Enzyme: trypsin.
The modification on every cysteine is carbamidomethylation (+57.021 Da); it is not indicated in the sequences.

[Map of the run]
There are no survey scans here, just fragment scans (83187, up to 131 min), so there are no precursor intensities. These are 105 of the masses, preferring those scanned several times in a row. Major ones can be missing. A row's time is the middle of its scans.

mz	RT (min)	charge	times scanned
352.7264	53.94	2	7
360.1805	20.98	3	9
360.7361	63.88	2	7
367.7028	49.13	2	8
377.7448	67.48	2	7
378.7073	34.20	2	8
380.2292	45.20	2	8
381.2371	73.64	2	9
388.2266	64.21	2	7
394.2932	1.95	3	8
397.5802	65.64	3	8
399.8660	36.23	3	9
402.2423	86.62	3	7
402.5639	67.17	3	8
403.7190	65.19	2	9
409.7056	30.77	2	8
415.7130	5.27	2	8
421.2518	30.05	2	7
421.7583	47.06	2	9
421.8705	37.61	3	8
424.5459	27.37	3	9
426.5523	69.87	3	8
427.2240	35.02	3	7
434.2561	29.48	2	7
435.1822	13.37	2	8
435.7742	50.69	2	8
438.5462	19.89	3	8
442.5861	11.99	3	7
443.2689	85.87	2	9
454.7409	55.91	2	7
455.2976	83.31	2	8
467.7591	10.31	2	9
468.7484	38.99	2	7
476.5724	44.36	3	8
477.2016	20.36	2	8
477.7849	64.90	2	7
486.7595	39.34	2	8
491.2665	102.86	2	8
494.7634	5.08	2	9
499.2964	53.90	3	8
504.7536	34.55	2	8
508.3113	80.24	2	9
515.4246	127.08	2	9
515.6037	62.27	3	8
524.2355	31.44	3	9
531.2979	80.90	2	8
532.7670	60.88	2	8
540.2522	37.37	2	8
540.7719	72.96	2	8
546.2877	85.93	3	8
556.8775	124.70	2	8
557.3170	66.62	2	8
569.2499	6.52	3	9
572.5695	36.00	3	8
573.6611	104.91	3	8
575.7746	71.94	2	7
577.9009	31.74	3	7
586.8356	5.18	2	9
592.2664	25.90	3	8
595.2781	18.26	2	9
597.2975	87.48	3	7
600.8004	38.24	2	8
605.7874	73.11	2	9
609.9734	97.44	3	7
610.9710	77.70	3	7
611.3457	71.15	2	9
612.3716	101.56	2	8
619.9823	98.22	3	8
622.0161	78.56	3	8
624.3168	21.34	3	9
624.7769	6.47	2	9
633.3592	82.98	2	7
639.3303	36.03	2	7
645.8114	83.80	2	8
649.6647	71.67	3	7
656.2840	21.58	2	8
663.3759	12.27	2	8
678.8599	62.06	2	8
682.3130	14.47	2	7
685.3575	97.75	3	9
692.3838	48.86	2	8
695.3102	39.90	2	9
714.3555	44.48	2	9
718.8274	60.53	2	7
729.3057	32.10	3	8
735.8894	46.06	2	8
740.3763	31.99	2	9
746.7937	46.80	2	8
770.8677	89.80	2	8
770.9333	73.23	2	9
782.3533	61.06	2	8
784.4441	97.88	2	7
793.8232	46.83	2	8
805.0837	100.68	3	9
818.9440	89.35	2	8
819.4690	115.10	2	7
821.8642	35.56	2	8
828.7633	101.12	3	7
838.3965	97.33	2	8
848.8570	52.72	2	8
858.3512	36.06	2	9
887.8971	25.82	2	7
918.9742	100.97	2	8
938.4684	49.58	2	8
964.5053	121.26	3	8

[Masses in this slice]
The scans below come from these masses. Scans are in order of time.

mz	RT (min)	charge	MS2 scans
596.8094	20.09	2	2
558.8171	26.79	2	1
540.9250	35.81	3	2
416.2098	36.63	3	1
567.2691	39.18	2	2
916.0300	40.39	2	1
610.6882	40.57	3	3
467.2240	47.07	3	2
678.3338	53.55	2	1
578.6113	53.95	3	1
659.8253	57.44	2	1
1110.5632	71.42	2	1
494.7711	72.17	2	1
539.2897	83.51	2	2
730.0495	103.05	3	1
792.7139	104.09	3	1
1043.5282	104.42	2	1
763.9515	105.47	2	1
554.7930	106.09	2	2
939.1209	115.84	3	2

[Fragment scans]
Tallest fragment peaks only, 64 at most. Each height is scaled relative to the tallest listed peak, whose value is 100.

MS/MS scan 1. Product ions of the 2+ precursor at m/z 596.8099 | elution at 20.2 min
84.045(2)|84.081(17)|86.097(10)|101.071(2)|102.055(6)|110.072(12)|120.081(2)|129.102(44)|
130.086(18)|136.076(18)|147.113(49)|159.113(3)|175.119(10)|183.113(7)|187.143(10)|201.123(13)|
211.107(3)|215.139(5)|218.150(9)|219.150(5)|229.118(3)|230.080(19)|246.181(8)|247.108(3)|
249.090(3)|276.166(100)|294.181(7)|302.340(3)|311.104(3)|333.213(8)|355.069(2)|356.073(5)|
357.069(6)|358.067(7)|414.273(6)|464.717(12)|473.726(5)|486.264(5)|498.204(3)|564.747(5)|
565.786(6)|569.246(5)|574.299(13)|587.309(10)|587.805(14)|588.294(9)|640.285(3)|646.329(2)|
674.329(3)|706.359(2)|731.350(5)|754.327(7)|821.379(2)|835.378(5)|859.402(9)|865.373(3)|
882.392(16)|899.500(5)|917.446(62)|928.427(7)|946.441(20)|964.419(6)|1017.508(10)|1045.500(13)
Matches:
1. TIRDGMGQSVK via the M+1 peak - secure
Matched peaks: 147.11 (y1+) | 246.18 (y2+) | 333.21 (y3+) | 706.36 (y7+) | 821.38 (y8+) | 215.14 (b2+) | 486.26 (b4+) | 674.33 (b6+) | 731.35 (b7+) | 859.40 (b8+) | 946.44 (b9+) | 473.73 (b9++) | 1045.50 (b10+) | 129.10 (y1-H2O+) | 130.09 (y1-NH3+) | 928.43 (b9-H2O+) | 464.72 (b9-H2O++) | 187.14 (a2+) | 646.33 (a6+) | 1017.51 (a10+) | 587.31 (precursor-H2O++) | 84.05 (Imm-Q-NH3) | 84.08 (Imm-K-NH3) | 86.10 (Imm-L/I) | 101.07 (Imm-Q)

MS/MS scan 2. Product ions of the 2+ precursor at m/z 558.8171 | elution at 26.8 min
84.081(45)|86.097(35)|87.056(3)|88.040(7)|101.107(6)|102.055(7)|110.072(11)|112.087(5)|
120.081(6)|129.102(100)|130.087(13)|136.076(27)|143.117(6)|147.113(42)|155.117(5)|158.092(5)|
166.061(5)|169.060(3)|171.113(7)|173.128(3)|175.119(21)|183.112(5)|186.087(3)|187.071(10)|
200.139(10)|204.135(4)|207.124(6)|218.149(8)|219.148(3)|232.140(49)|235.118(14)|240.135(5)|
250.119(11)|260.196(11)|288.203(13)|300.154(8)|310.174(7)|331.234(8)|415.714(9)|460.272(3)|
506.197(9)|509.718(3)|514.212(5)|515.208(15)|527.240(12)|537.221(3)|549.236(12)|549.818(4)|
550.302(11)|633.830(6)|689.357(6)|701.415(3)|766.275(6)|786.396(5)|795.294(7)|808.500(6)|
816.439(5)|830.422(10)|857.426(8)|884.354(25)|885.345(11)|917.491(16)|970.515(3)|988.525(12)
Matches:
1. KATDAAVEAIK - secure
Matched peaks: 147.11 (y1+) | 260.20 (y2+) | 331.23 (y3+) | 460.27 (y4+) | 701.42 (y7+) | 816.44 (y8+) | 917.49 (y9+) | 988.53 (y10+) | 200.14 (b2+) | 786.40 (b8+) | 857.43 (b9+) | 970.52 (b10+) | 129.10 (y1-H2O+) | 130.09 (y1-NH3+) | 183.11 (b2-NH3+) | 101.11 (a1+) | 549.82 (precursor-H2O++) | 550.30 (precursor-NH3++) | 300.15 (int AVE) | 84.08 (Imm-K-NH3) | 86.10 (Imm-L/I) | 88.04 (Imm-D) | 102.06 (Imm-E)

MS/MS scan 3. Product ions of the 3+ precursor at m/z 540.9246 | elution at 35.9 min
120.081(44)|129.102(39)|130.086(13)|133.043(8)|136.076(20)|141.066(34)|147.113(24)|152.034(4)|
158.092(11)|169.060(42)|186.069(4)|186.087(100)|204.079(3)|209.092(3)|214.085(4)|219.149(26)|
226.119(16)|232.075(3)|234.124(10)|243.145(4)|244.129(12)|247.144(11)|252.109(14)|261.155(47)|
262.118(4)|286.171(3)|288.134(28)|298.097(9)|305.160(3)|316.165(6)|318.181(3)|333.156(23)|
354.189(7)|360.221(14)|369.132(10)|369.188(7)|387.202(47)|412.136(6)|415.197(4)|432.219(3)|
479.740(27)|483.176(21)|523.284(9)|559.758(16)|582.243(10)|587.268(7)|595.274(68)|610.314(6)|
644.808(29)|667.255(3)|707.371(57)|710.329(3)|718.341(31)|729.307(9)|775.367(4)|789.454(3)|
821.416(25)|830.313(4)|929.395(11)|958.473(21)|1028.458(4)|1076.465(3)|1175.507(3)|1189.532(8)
Matches:
1. ANFVACHNPSYVNK - secure
Matched peaks: 147.11 (y1+) | 261.16 (y2+) | 360.22 (y3+) | 523.28 (y4+) | 610.31 (y5+) | 707.37 (y6+) | 354.19 (y6++) | 821.42 (y7+) | 958.47 (y8+) | 479.74 (y8++) | 559.76 (y9++) | 1189.53 (y10+) | 595.27 (y10++) | 644.81 (y11++) | 718.34 (y12++) | 775.37 (y13++) | 186.09 (b2+) | 333.16 (b3+) | 432.22 (b4+) | 129.10 (y1-H2O+) | 130.09 (y1-NH3+) | 243.15 (y2-H2O+) | 244.13 (y2-NH3+) | 169.06 (b2-NH3+) | 415.20 (b4-NH3+) | 729.31 (b13-NH3++) | 158.09 (a2+) | 305.16 (a3+) | 204.08 (int AC-CO) | 219.15 (int FV-CO) | 232.08 (int AC) | 234.12 (int NF-CO) | 247.14 (int FV) | 252.11 (int HN) | 262.12 (int NF) | 298.10 (int CH) | 318.18 (int FVA) | 369.13 (int ACH) | 412.14 (int CHN) | 483.18 (int ACHN) | 120.08 (Imm-F) | 133.04 (Imm-C(cam)) | 136.08 (Imm-Y)

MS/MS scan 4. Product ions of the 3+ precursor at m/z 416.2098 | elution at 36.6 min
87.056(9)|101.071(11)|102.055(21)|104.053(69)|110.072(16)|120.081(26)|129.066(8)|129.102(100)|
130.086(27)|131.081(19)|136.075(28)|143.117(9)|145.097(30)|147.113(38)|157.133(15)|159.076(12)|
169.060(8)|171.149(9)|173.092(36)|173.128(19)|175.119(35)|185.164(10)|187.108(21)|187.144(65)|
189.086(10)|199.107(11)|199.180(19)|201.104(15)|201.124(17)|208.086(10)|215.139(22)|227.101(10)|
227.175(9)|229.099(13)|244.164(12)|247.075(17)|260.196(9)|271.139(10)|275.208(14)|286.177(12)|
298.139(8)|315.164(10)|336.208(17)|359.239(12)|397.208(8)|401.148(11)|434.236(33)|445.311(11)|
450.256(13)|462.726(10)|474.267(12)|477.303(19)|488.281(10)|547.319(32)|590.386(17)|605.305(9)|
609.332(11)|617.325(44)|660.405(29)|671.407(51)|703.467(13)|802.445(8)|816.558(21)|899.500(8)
Matches:
1. MDTPMPEAVKK - secure
Matched peaks: 147.11 (y1+) | 275.21 (y2+) | 445.31 (y4+) | 671.41 (y6+) | 336.21 (y6++) | 802.45 (y7+) | 899.50 (y8+) | 450.26 (y8++) | 247.08 (b2+) | 129.10 (y1-H2O+) | 130.09 (y1-NH3+) | 298.14 (int PEA) | 397.21 (int PEAV) | 102.06 (Imm-E) | 104.05 (Imm-M)

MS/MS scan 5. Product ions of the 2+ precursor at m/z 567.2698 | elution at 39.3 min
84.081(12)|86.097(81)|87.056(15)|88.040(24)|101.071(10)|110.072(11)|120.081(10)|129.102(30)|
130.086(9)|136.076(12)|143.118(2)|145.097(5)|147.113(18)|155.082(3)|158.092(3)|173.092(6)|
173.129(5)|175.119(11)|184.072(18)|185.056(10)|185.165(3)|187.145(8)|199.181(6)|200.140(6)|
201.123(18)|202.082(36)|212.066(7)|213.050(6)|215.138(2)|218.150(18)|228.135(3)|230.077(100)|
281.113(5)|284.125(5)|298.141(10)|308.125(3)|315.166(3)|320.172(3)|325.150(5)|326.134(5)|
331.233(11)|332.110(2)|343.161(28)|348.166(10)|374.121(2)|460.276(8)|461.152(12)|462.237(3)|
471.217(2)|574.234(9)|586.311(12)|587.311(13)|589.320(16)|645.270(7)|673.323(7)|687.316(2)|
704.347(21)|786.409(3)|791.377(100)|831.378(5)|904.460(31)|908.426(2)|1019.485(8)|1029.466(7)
Matches:
1. NDISDEELAK - secure
Matched peaks: 147.11 (y1+) | 218.15 (y2+) | 331.23 (y3+) | 460.28 (y4+) | 589.32 (y5+) | 704.35 (y6+) | 791.38 (y7+) | 904.46 (y8+) | 1019.49 (y9+) | 230.08 (b2+) | 343.16 (b3+) | 129.10 (y1-H2O+) | 130.09 (y1-NH3+) | 200.14 (y2-H2O+) | 201.12 (y2-NH3+) | 687.32 (y6-NH3+) | 212.07 (b2-H2O+) | 213.05 (b2-NH3+) | 325.15 (b3-H2O+) | 326.13 (b3-NH3+) | 87.06 (a1+) | 202.08 (a2+) | 315.17 (a3+) | 332.11 (int SDE) | 374.12 (int DEE) | 461.15 (int SDEE) | 84.08 (Imm-K-NH3) | 86.10 (Imm-L/I) | 88.04 (Imm-D)

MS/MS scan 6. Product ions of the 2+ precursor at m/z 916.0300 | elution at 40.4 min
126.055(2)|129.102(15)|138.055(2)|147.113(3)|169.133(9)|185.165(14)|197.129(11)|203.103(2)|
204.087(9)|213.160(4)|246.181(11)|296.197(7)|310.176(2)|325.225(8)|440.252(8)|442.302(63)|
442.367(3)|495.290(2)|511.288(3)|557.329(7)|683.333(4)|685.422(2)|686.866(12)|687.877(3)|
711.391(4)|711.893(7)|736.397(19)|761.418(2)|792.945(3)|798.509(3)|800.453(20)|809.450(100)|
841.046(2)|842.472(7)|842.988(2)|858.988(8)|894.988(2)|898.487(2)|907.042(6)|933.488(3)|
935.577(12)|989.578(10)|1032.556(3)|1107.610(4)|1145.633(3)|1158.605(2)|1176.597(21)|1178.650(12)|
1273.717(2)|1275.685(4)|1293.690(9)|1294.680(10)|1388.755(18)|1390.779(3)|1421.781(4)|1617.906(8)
Matches:
1. IVPVKDAGDHIKDPVVK via the M+1 peak - secure
Matched peaks: 147.11 (y1+) | 246.18 (y2+) | 442.30 (y4+) | 557.33 (y5+) | 685.42 (y6+) | 798.51 (y7+) | 935.58 (y8+) | 1107.61 (y10+) | 1178.65 (y11+) | 1293.69 (y12+) | 1421.78 (y13+) | 711.39 (y13++) | 1617.91 (y15+) | 809.45 (y15++) | 858.99 (y16++) | 213.16 (b2+) | 1032.56 (b10+) | 1145.63 (b11+) | 1273.72 (b12+) | 1388.76 (b13+) | 792.95 (b15++) | 842.47 (b16++) | 129.10 (y1-H2O+) | 1275.69 (y12-H2O+) | 800.45 (y15-H2O++) | 185.17 (a2+) | 169.13 (int VP-CO) | 197.13 (int VP) | 296.20 (int VPV) | 325.23 (int PVK) | 440.25 (int PVKD) | 511.29 (int PVKDA) | 711.89 (y13++ iso1)

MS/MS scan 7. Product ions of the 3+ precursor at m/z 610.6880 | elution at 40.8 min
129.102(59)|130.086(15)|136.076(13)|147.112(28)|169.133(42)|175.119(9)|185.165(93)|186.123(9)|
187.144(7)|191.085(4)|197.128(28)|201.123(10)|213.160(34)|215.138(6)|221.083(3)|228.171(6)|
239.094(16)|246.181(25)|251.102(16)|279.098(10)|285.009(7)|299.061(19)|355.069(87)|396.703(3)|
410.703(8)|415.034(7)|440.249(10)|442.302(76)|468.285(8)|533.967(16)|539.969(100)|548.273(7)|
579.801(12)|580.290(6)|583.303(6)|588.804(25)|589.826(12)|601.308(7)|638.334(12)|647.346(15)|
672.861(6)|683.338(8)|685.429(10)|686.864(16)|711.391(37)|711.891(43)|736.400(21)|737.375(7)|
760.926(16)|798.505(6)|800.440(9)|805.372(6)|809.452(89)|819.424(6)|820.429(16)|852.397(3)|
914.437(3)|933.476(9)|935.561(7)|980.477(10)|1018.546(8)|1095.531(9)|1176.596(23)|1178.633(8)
Matches:
1. IVPVKDAGDHIKDPVVK - secure
Matched peaks: 147.11 (y1+) | 246.18 (y2+) | 442.30 (y4+) | 685.43 (y6+) | 798.51 (y7+) | 935.56 (y8+) | 468.29 (y8++) | 589.83 (y11++) | 647.35 (y12++) | 711.39 (y13++) | 760.93 (y14++) | 809.45 (y15++) | 539.97 (y15+++) | 213.16 (b2+) | 129.10 (y1-H2O+) | 130.09 (y1-NH3+) | 228.17 (y2-H2O+) | 638.33 (y12-H2O++) | 800.44 (y15-H2O++) | 185.17 (a2+) | 440.25 (int PVKD) | 711.89 (y13++ iso1)

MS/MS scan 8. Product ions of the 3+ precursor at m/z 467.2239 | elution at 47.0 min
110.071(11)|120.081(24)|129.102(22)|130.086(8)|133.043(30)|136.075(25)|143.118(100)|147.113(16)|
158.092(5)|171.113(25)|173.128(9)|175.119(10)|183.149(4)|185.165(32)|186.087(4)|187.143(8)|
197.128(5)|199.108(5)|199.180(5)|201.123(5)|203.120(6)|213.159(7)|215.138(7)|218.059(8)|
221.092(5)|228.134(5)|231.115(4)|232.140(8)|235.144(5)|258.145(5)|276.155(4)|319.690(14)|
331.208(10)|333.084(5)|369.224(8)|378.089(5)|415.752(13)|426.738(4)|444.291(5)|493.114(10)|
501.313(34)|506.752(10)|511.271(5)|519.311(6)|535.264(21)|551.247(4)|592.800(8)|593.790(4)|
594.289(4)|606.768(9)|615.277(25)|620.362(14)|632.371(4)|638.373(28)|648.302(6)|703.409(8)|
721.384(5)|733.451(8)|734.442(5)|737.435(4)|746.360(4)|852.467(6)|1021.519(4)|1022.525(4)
Matches:
1. GICGCDVHGIVGR - secure
Matched peaks: 175.12 (y1+) | 232.14 (y2+) | 331.21 (y3+) | 444.29 (y4+) | 501.31 (y5+) | 638.37 (y6+) | 319.69 (y6++) | 737.44 (y7+) | 369.22 (y7++) | 852.47 (y8+) | 426.74 (y8++) | 506.75 (y9++) | 535.26 (y10++) | 615.28 (y11++) | 171.11 (b2+) | 158.09 (y1-NH3+) | 606.77 (y11-NH3++) | 143.12 (a2+) | 185.17 (int IV-CO) | 213.16 (int IV) | 218.06 (int CG) | 333.08 (int GCD) | 378.09 (int CGC) | 493.11 (int CGCD) | 110.07 (Imm-H) | 133.04 (Imm-C(cam))

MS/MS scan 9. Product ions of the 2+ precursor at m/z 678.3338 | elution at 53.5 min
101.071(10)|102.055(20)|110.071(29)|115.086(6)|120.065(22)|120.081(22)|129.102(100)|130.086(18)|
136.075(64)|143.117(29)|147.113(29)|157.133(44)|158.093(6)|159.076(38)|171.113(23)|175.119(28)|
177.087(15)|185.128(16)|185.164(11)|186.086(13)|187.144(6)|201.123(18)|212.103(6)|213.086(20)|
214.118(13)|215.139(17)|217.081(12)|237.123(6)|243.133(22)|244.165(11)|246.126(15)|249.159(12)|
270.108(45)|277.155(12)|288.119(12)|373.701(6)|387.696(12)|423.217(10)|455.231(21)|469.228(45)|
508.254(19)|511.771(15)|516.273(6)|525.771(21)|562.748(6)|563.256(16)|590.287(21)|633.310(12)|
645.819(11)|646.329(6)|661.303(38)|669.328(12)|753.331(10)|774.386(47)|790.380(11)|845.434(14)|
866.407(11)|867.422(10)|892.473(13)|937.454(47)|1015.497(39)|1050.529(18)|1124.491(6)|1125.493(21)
Matches:
1. ALSDHHIYLEGT - secure
Matched peaks: 120.07 (y1+) | 177.09 (y2+) | 185.13 (b2+) | 661.30 (b6+) | 774.39 (b7+) | 387.70 (b7++) | 937.45 (b8+) | 469.23 (b8++) | 1050.53 (b9+) | 525.77 (b9++) | 590.29 (b10++) | 102.06 (y1-H2O+) | 159.08 (y2-H2O+) | 288.12 (y3-H2O+) | 157.13 (a2+) | 244.17 (a3+) | 633.31 (a6+) | 669.33 (precursor-H2O++) | 201.12 (int LS) | 215.14 (int LE-CO) | 243.13 (int LE) | 249.16 (int IY-CO) | 277.16 (int IY) | 110.07 (Imm-H) | 136.08 (Imm-Y)

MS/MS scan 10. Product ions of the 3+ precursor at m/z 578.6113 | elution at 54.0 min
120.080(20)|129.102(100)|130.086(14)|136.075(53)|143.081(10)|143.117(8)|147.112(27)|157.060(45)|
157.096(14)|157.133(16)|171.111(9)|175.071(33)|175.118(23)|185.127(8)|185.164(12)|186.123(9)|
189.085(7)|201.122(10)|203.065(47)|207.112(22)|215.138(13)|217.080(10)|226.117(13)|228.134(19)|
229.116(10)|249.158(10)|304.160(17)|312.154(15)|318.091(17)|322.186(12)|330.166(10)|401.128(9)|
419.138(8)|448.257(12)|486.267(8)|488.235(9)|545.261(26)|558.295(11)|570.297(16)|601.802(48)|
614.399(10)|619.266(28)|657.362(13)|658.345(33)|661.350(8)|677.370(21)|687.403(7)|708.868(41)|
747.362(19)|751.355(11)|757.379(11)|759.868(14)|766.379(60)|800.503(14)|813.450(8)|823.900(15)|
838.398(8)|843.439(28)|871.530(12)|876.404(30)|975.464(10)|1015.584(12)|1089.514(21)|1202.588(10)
Matches:
1. SDDTLLNVEKGEEER - secure
Matched peaks: 175.12 (y1+) | 304.16 (y2+) | 619.27 (y5+) | 747.36 (y6+) | 876.40 (y7+) | 975.46 (y8+) | 488.24 (y8++) | 1089.51 (y9+) | 545.26 (y9++) | 1202.59 (y10+) | 601.80 (y10++) | 658.35 (y11++) | 708.87 (y12++) | 766.38 (y13++) | 823.90 (y14++) | 203.07 (b2+) | 318.09 (b3+) | 419.14 (b4+) | 757.38 (y13-H2O++) | 401.13 (b4-H2O+) | 175.07 (a2+) | 186.12 (int KG) | 189.09 (int DT-CO) | 201.12 (int VE-CO) | 215.14 (int TL) | 217.08 (int DT) | 228.13 (int LN) | 229.12 (int VE) | 312.15 (int DTL-H2O) | 330.17 (int DTL)

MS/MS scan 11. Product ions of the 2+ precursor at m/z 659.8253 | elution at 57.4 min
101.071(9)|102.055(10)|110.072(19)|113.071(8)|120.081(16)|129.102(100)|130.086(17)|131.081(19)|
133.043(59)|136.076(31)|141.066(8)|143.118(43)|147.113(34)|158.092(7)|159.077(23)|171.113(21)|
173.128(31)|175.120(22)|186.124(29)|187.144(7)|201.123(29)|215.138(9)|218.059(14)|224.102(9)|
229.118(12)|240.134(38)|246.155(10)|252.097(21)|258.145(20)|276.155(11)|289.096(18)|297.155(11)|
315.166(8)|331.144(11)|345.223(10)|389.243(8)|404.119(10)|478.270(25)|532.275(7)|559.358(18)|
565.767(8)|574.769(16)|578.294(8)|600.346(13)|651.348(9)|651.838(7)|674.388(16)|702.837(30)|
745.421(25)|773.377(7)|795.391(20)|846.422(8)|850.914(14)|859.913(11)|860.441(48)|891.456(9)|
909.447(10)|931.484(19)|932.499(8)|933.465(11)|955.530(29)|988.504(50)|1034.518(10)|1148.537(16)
Matches:
1. GICGADADTIVAR - secure
Matched peaks: 175.12 (y1+) | 246.16 (y2+) | 345.22 (y3+) | 559.36 (y5+) | 674.39 (y6+) | 745.42 (y7+) | 860.44 (y8+) | 931.48 (y9+) | 988.50 (y10+) | 1148.54 (y11+) | 574.77 (y11++) | 171.11 (b2+) | 331.14 (b3+) | 158.09 (y1-NH3+) | 565.77 (y11-H2O++) | 143.12 (a2+) | 289.10 (int CGA) | 133.04 (Imm-C(cam))

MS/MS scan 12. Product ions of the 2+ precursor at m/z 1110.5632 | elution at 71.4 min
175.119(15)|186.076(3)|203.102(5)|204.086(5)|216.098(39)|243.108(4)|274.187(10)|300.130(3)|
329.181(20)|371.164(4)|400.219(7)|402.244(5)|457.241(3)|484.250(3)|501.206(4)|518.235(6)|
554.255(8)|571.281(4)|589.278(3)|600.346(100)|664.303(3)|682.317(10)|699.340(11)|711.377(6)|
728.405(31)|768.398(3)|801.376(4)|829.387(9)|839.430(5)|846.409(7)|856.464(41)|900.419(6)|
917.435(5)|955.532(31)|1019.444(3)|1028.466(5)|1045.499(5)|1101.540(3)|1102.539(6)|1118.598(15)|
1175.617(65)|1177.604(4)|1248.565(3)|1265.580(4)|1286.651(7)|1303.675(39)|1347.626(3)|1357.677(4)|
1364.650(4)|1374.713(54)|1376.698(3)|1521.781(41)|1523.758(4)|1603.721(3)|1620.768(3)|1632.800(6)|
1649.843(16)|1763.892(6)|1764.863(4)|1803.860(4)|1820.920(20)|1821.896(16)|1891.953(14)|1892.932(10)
Matches: none found

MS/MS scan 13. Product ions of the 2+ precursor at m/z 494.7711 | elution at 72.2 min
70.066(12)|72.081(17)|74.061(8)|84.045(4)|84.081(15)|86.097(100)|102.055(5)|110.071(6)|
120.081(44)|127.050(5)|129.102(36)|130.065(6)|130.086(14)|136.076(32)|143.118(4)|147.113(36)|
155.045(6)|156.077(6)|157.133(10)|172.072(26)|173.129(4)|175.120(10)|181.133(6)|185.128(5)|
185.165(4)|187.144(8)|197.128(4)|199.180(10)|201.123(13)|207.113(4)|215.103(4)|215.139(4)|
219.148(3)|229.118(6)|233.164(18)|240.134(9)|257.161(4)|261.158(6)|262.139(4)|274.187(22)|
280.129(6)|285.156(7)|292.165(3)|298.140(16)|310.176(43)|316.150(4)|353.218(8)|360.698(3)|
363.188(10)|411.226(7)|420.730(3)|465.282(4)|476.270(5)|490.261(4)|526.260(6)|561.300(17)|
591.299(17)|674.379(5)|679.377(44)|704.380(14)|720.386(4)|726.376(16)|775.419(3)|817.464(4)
Matches:
1. GNLLDITDK - secure
Matched peaks: 147.11 (y1+) | 262.14 (y2+) | 363.19 (y3+) | 476.27 (y4+) | 591.30 (y5+) | 704.38 (y6+) | 817.46 (y7+) | 172.07 (b2+) | 285.16 (b3+) | 129.10 (y1-H2O+) | 130.09 (y1-NH3+) | 155.05 (b2-NH3+) | 257.16 (a3+) | 74.06 (Imm-T) | 84.08 (Imm-K-NH3) | 86.10 (Imm-L/I)

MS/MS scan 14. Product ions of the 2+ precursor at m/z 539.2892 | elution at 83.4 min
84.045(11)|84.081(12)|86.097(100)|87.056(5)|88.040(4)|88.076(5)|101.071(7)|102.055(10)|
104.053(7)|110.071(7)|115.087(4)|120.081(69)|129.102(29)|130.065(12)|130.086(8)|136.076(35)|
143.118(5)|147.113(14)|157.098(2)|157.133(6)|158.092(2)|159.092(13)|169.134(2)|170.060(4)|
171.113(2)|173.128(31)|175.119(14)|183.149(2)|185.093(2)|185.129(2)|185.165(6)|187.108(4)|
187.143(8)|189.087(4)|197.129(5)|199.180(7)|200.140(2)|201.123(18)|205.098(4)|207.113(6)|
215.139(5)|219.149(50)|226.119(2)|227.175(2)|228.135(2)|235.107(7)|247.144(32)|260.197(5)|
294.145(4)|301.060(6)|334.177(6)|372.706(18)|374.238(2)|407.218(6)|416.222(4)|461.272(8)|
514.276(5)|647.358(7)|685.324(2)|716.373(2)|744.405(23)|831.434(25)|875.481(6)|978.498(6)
Matches:
1. VFSPWSNLK - secure
Matched peaks: 147.11 (y1+) | 260.20 (y2+) | 374.24 (y3+) | 461.27 (y4+) | 647.36 (y5+) | 744.41 (y6+) | 372.71 (y6++) | 831.43 (y7+) | 416.22 (y7++) | 978.50 (y8+) | 247.14 (b2+) | 334.18 (b3+) | 129.10 (y1-H2O+) | 130.09 (y1-NH3+) | 407.22 (y7-H2O++) | 219.15 (a2+) | 157.10 (int SP-CO) | 185.09 (int SP) | 200.14 (int NL-CO) | 207.11 (int FS-CO) | 228.14 (int NL) | 235.11 (int FS) | 84.08 (Imm-K-NH3) | 86.10 (Imm-L/I) | 87.06 (Imm-N) | 120.08 (Imm-F) | 159.09 (Imm-W)

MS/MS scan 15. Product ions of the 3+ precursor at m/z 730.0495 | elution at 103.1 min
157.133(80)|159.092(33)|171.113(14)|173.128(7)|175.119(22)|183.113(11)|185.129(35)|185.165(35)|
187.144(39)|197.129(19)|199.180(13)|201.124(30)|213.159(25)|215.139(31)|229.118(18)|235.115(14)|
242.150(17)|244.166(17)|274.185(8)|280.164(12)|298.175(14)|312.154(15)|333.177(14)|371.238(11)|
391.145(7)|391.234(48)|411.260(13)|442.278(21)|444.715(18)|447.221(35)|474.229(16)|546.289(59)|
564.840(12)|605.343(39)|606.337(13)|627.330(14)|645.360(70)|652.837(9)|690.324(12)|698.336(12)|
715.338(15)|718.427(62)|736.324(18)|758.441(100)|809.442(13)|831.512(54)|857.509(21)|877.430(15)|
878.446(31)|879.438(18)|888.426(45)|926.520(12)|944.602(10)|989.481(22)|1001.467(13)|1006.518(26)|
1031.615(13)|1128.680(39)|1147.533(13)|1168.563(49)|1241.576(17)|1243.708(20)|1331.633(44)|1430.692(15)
Matches:
1. AIFTPHIDTGDYVIVVNADK - probable
Matched peaks: 333.18 (y3+) | 447.22 (y4+) | 546.29 (y5+) | 645.36 (y6+) | 758.44 (y7+) | 857.51 (y8+) | 878.45 (y16++) | 185.13 (b2+) | 1168.56 (b11+) | 1331.63 (b12+) | 1430.69 (b13+) | 157.13 (a2+)
Likely co-fragmented peptide: LTDPSLIIYAPVR (2+, m/z 729.42): 175.12 (y1+) | 215.14 (b2+) | 274.19 (y2+) | 371.24 (y3+) | 442.28 (y4+) | 605.34 (y5+) | 718.43 (y6+) | 831.51 (y7+) | 1128.68 (y10+) | 1243.71 (y11+)

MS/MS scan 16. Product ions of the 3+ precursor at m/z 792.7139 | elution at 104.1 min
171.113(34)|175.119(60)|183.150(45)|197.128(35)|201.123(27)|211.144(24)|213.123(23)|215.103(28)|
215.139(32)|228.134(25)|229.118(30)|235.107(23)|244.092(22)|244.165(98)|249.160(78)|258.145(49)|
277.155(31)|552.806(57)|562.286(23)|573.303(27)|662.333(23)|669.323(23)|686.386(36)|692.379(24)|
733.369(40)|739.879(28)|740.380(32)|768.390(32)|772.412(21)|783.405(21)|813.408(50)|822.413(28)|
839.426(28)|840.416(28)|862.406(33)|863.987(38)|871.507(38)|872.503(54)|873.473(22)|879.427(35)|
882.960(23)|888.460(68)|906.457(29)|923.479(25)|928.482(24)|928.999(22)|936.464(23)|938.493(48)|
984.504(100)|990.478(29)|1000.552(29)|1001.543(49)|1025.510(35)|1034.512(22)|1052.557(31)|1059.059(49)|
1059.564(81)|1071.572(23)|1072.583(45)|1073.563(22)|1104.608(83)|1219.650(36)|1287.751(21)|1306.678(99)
Matches:
1. VDGEYWFTASDPEYDKIAIR via the M+1 peak - probable
Matched peaks: 175.12 (y1+) | 1104.61 (y9+) | 552.81 (y9++) | 1219.65 (y10+) | 1306.68 (y11+) | 739.88 (y13++) | 813.41 (y14++) | 906.46 (y15++) | 215.10 (b2+) | 740.38 (y13++ iso1)

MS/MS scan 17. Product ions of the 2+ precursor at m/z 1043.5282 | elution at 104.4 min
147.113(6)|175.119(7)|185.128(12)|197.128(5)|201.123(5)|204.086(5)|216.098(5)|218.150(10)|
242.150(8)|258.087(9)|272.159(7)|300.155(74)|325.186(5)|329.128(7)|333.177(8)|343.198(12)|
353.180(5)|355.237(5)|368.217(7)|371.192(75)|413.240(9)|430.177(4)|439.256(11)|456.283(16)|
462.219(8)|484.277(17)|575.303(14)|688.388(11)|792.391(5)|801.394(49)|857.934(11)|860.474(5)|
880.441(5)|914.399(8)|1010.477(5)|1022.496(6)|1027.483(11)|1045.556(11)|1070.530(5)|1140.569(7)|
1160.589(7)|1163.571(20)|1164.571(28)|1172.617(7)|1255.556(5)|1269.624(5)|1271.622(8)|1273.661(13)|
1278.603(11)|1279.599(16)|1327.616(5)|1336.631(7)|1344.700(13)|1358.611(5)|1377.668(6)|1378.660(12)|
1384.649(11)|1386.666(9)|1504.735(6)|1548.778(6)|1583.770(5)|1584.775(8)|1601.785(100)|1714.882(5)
Matches: no peptide assigned

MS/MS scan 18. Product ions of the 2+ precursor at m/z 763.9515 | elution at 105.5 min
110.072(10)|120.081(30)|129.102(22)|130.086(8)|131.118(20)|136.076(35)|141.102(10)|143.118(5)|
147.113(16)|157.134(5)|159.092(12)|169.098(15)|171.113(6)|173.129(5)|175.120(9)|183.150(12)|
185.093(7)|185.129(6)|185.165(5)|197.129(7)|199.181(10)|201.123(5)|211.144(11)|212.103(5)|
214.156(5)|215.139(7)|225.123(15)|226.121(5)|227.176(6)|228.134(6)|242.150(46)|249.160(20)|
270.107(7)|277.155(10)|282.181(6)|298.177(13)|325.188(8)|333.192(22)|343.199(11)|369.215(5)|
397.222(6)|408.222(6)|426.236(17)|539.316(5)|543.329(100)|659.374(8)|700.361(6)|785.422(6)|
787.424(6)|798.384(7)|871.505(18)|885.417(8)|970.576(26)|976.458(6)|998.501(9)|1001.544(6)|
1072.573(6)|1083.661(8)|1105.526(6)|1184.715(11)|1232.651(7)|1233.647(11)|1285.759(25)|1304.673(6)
Matches:
1. IQTTIVNTIPLWK - probable
2. IQTTLVNTIPLWK - outside chance
Matched peaks, assuming the first: 147.11 (y1+) | 333.19 (y2+) | 543.33 (y4+) | 970.58 (y8+) | 1083.66 (y9+) | 1184.72 (y10+) | 1285.76 (y11+) | 242.15 (b2+) | 343.20 (b3+) | 871.51 (b8+) | 129.10 (y1-H2O+) | 130.09 (y1-NH3+) | 225.12 (b2-NH3+) | 325.19 (b3-H2O+) | 426.24 (b4-H2O+) | 539.32 (b5-H2O+) | 214.16 (a2+) | 183.15 (int IP-CO) | 197.13 (int TI-H2O) | 211.14 (int IP) | 215.14 (int TI) | 397.22 (int PLW) | 159.09 (Imm-W)

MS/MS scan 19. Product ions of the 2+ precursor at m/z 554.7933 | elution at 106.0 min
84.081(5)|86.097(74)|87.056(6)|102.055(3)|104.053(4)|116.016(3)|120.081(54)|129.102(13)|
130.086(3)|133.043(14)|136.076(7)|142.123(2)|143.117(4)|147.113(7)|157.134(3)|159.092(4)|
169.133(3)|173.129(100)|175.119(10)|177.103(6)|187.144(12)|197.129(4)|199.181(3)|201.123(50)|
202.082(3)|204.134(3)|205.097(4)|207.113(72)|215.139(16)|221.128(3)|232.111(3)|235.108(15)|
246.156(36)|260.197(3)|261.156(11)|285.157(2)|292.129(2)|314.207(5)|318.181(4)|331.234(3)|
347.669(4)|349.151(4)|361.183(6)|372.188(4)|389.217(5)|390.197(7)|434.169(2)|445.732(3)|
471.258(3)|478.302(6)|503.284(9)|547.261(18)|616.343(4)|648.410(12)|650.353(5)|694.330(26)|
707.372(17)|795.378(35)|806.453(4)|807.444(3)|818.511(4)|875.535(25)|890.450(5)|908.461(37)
Matches: unknown
Several fragments fit a peptide of similar m/z: SFGGIGIFAIK (2+, m/z 555.32): 147.11 (y1+) | 235.11 (b2+) | 260.20 (y2+) | 292.13 (b3+) | 331.23 (y3+) | 349.15 (b4+) | 478.30 (y4+) | 648.41 (y6+) | 818.51 (y8+) | 875.54 (y9+)

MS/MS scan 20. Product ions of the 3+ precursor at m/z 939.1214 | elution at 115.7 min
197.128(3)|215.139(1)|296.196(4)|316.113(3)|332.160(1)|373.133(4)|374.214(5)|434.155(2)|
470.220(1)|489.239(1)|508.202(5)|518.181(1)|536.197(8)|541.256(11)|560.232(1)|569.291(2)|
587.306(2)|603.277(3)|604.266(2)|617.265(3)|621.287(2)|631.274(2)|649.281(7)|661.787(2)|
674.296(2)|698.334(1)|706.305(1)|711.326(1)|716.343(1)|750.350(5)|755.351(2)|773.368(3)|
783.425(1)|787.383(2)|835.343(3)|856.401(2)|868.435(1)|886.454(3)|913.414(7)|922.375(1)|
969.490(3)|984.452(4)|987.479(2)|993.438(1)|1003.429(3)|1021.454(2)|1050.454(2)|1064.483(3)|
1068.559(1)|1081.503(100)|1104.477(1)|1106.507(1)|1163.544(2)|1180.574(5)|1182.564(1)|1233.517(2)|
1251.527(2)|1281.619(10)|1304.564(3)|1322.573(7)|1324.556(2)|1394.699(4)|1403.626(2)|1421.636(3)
Matches:
1. DAEGYLGESVTEAVITVPAYFNDAQR - probable
2. DAEGYLGETVSEAVITVPAYFNDAQR - outside chance
Matched peaks, assuming the first: 374.21 (y3+) | 489.24 (y4+) | 603.28 (y5+) | 750.35 (y6+) | 913.41 (y7+) | 984.45 (y8+) | 1081.50 (y9+) | 541.26 (y9++) | 1180.57 (y10+) | 1281.62 (y11+) | 1394.70 (y12+) | 316.11 (b3+) | 373.13 (b4+) | 536.20 (b5+) | 649.28 (b6+) | 706.31 (b7+) | 835.34 (b8+) | 922.38 (b9+) | 1021.45 (b10+) | 1251.53 (b12+) | 1322.57 (b13+) | 1421.64 (b14+) | 1064.48 (y9-NH3+) | 1163.54 (y10-NH3+) | 518.18 (b5-H2O+) | 631.27 (b6-H2O+) | 1003.43 (b10-H2O+) | 1104.48 (b11-H2O+) | 1233.52 (b12-H2O+) | 1304.56 (b13-H2O+) | 1403.63 (b14-H2O+) | 508.20 (a5+) | 621.29 (a6+) | 197.13 (int VP) | 215.14 (int IT) | 332.16 (int PAY)

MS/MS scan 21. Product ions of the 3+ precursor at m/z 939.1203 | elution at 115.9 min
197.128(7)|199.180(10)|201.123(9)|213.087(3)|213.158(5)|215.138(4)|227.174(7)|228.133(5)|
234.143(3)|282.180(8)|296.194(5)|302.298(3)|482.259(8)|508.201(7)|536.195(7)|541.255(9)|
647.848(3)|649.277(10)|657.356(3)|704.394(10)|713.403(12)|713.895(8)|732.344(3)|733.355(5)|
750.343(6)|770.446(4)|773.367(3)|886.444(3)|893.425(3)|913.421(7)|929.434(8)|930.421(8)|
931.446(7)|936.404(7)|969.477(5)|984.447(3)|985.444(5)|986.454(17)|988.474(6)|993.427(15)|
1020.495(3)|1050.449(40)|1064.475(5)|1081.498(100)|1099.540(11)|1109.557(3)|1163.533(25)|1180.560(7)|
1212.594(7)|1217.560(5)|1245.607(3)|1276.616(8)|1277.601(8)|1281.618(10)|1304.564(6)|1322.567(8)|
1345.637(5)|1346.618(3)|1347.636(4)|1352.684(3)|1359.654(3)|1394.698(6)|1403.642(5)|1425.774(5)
Matches:
1. DAEGYLGETVSEAVITVPAYFNDAQR - probable
Matched peaks: 750.34 (y6+) | 913.42 (y7+) | 984.45 (y8+) | 1081.50 (y9+) | 541.26 (y9++) | 1180.56 (y10+) | 1281.62 (y11+) | 1394.70 (y12+) | 536.20 (b5+) | 649.28 (b6+) | 936.40 (b9+) | 1322.57 (b13+) | 732.34 (y6-H2O+) | 1064.48 (y9-NH3+) | 1163.53 (y10-NH3+) | 1304.56 (b13-H2O+) | 1403.64 (b14-H2O+) | 508.20 (a5+) | 197.13 (int VP) | 201.12 (int TV) | 213.16 (int VI) | 215.14 (int IT)

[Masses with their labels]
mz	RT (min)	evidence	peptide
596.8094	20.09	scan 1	TIRDGMGQSVK via the M+1 peak
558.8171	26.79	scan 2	KATDAAVEAIK
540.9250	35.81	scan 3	ANFVACHNPSYVNK
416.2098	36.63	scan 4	MDTPMPEAVKK
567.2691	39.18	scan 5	NDISDEELAK
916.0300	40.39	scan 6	IVPVKDAGDHIKDPVVK via the M+1 peak
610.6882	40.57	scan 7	IVPVKDAGDHIKDPVVK
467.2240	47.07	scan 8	GICGCDVHGIVGR
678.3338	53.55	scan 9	ALSDHHIYLEGT
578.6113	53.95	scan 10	SDDTLLNVEKGEEER
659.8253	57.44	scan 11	GICGADADTIVAR
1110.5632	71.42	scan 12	not assigned
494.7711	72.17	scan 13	GNLLDITDK
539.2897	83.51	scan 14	VFSPWSNLK
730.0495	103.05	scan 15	AIFTPHIDTGDYVIVVNADK
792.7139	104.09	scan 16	VDGEYWFTASDPEYDKIAIR via the M+1 peak
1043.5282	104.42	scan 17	not assigned
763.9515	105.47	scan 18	IQTTIVNTIPLWK
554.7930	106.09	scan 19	not assigned
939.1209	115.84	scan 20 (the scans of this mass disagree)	DAEGYLGESVTEAVITVPAYFNDAQR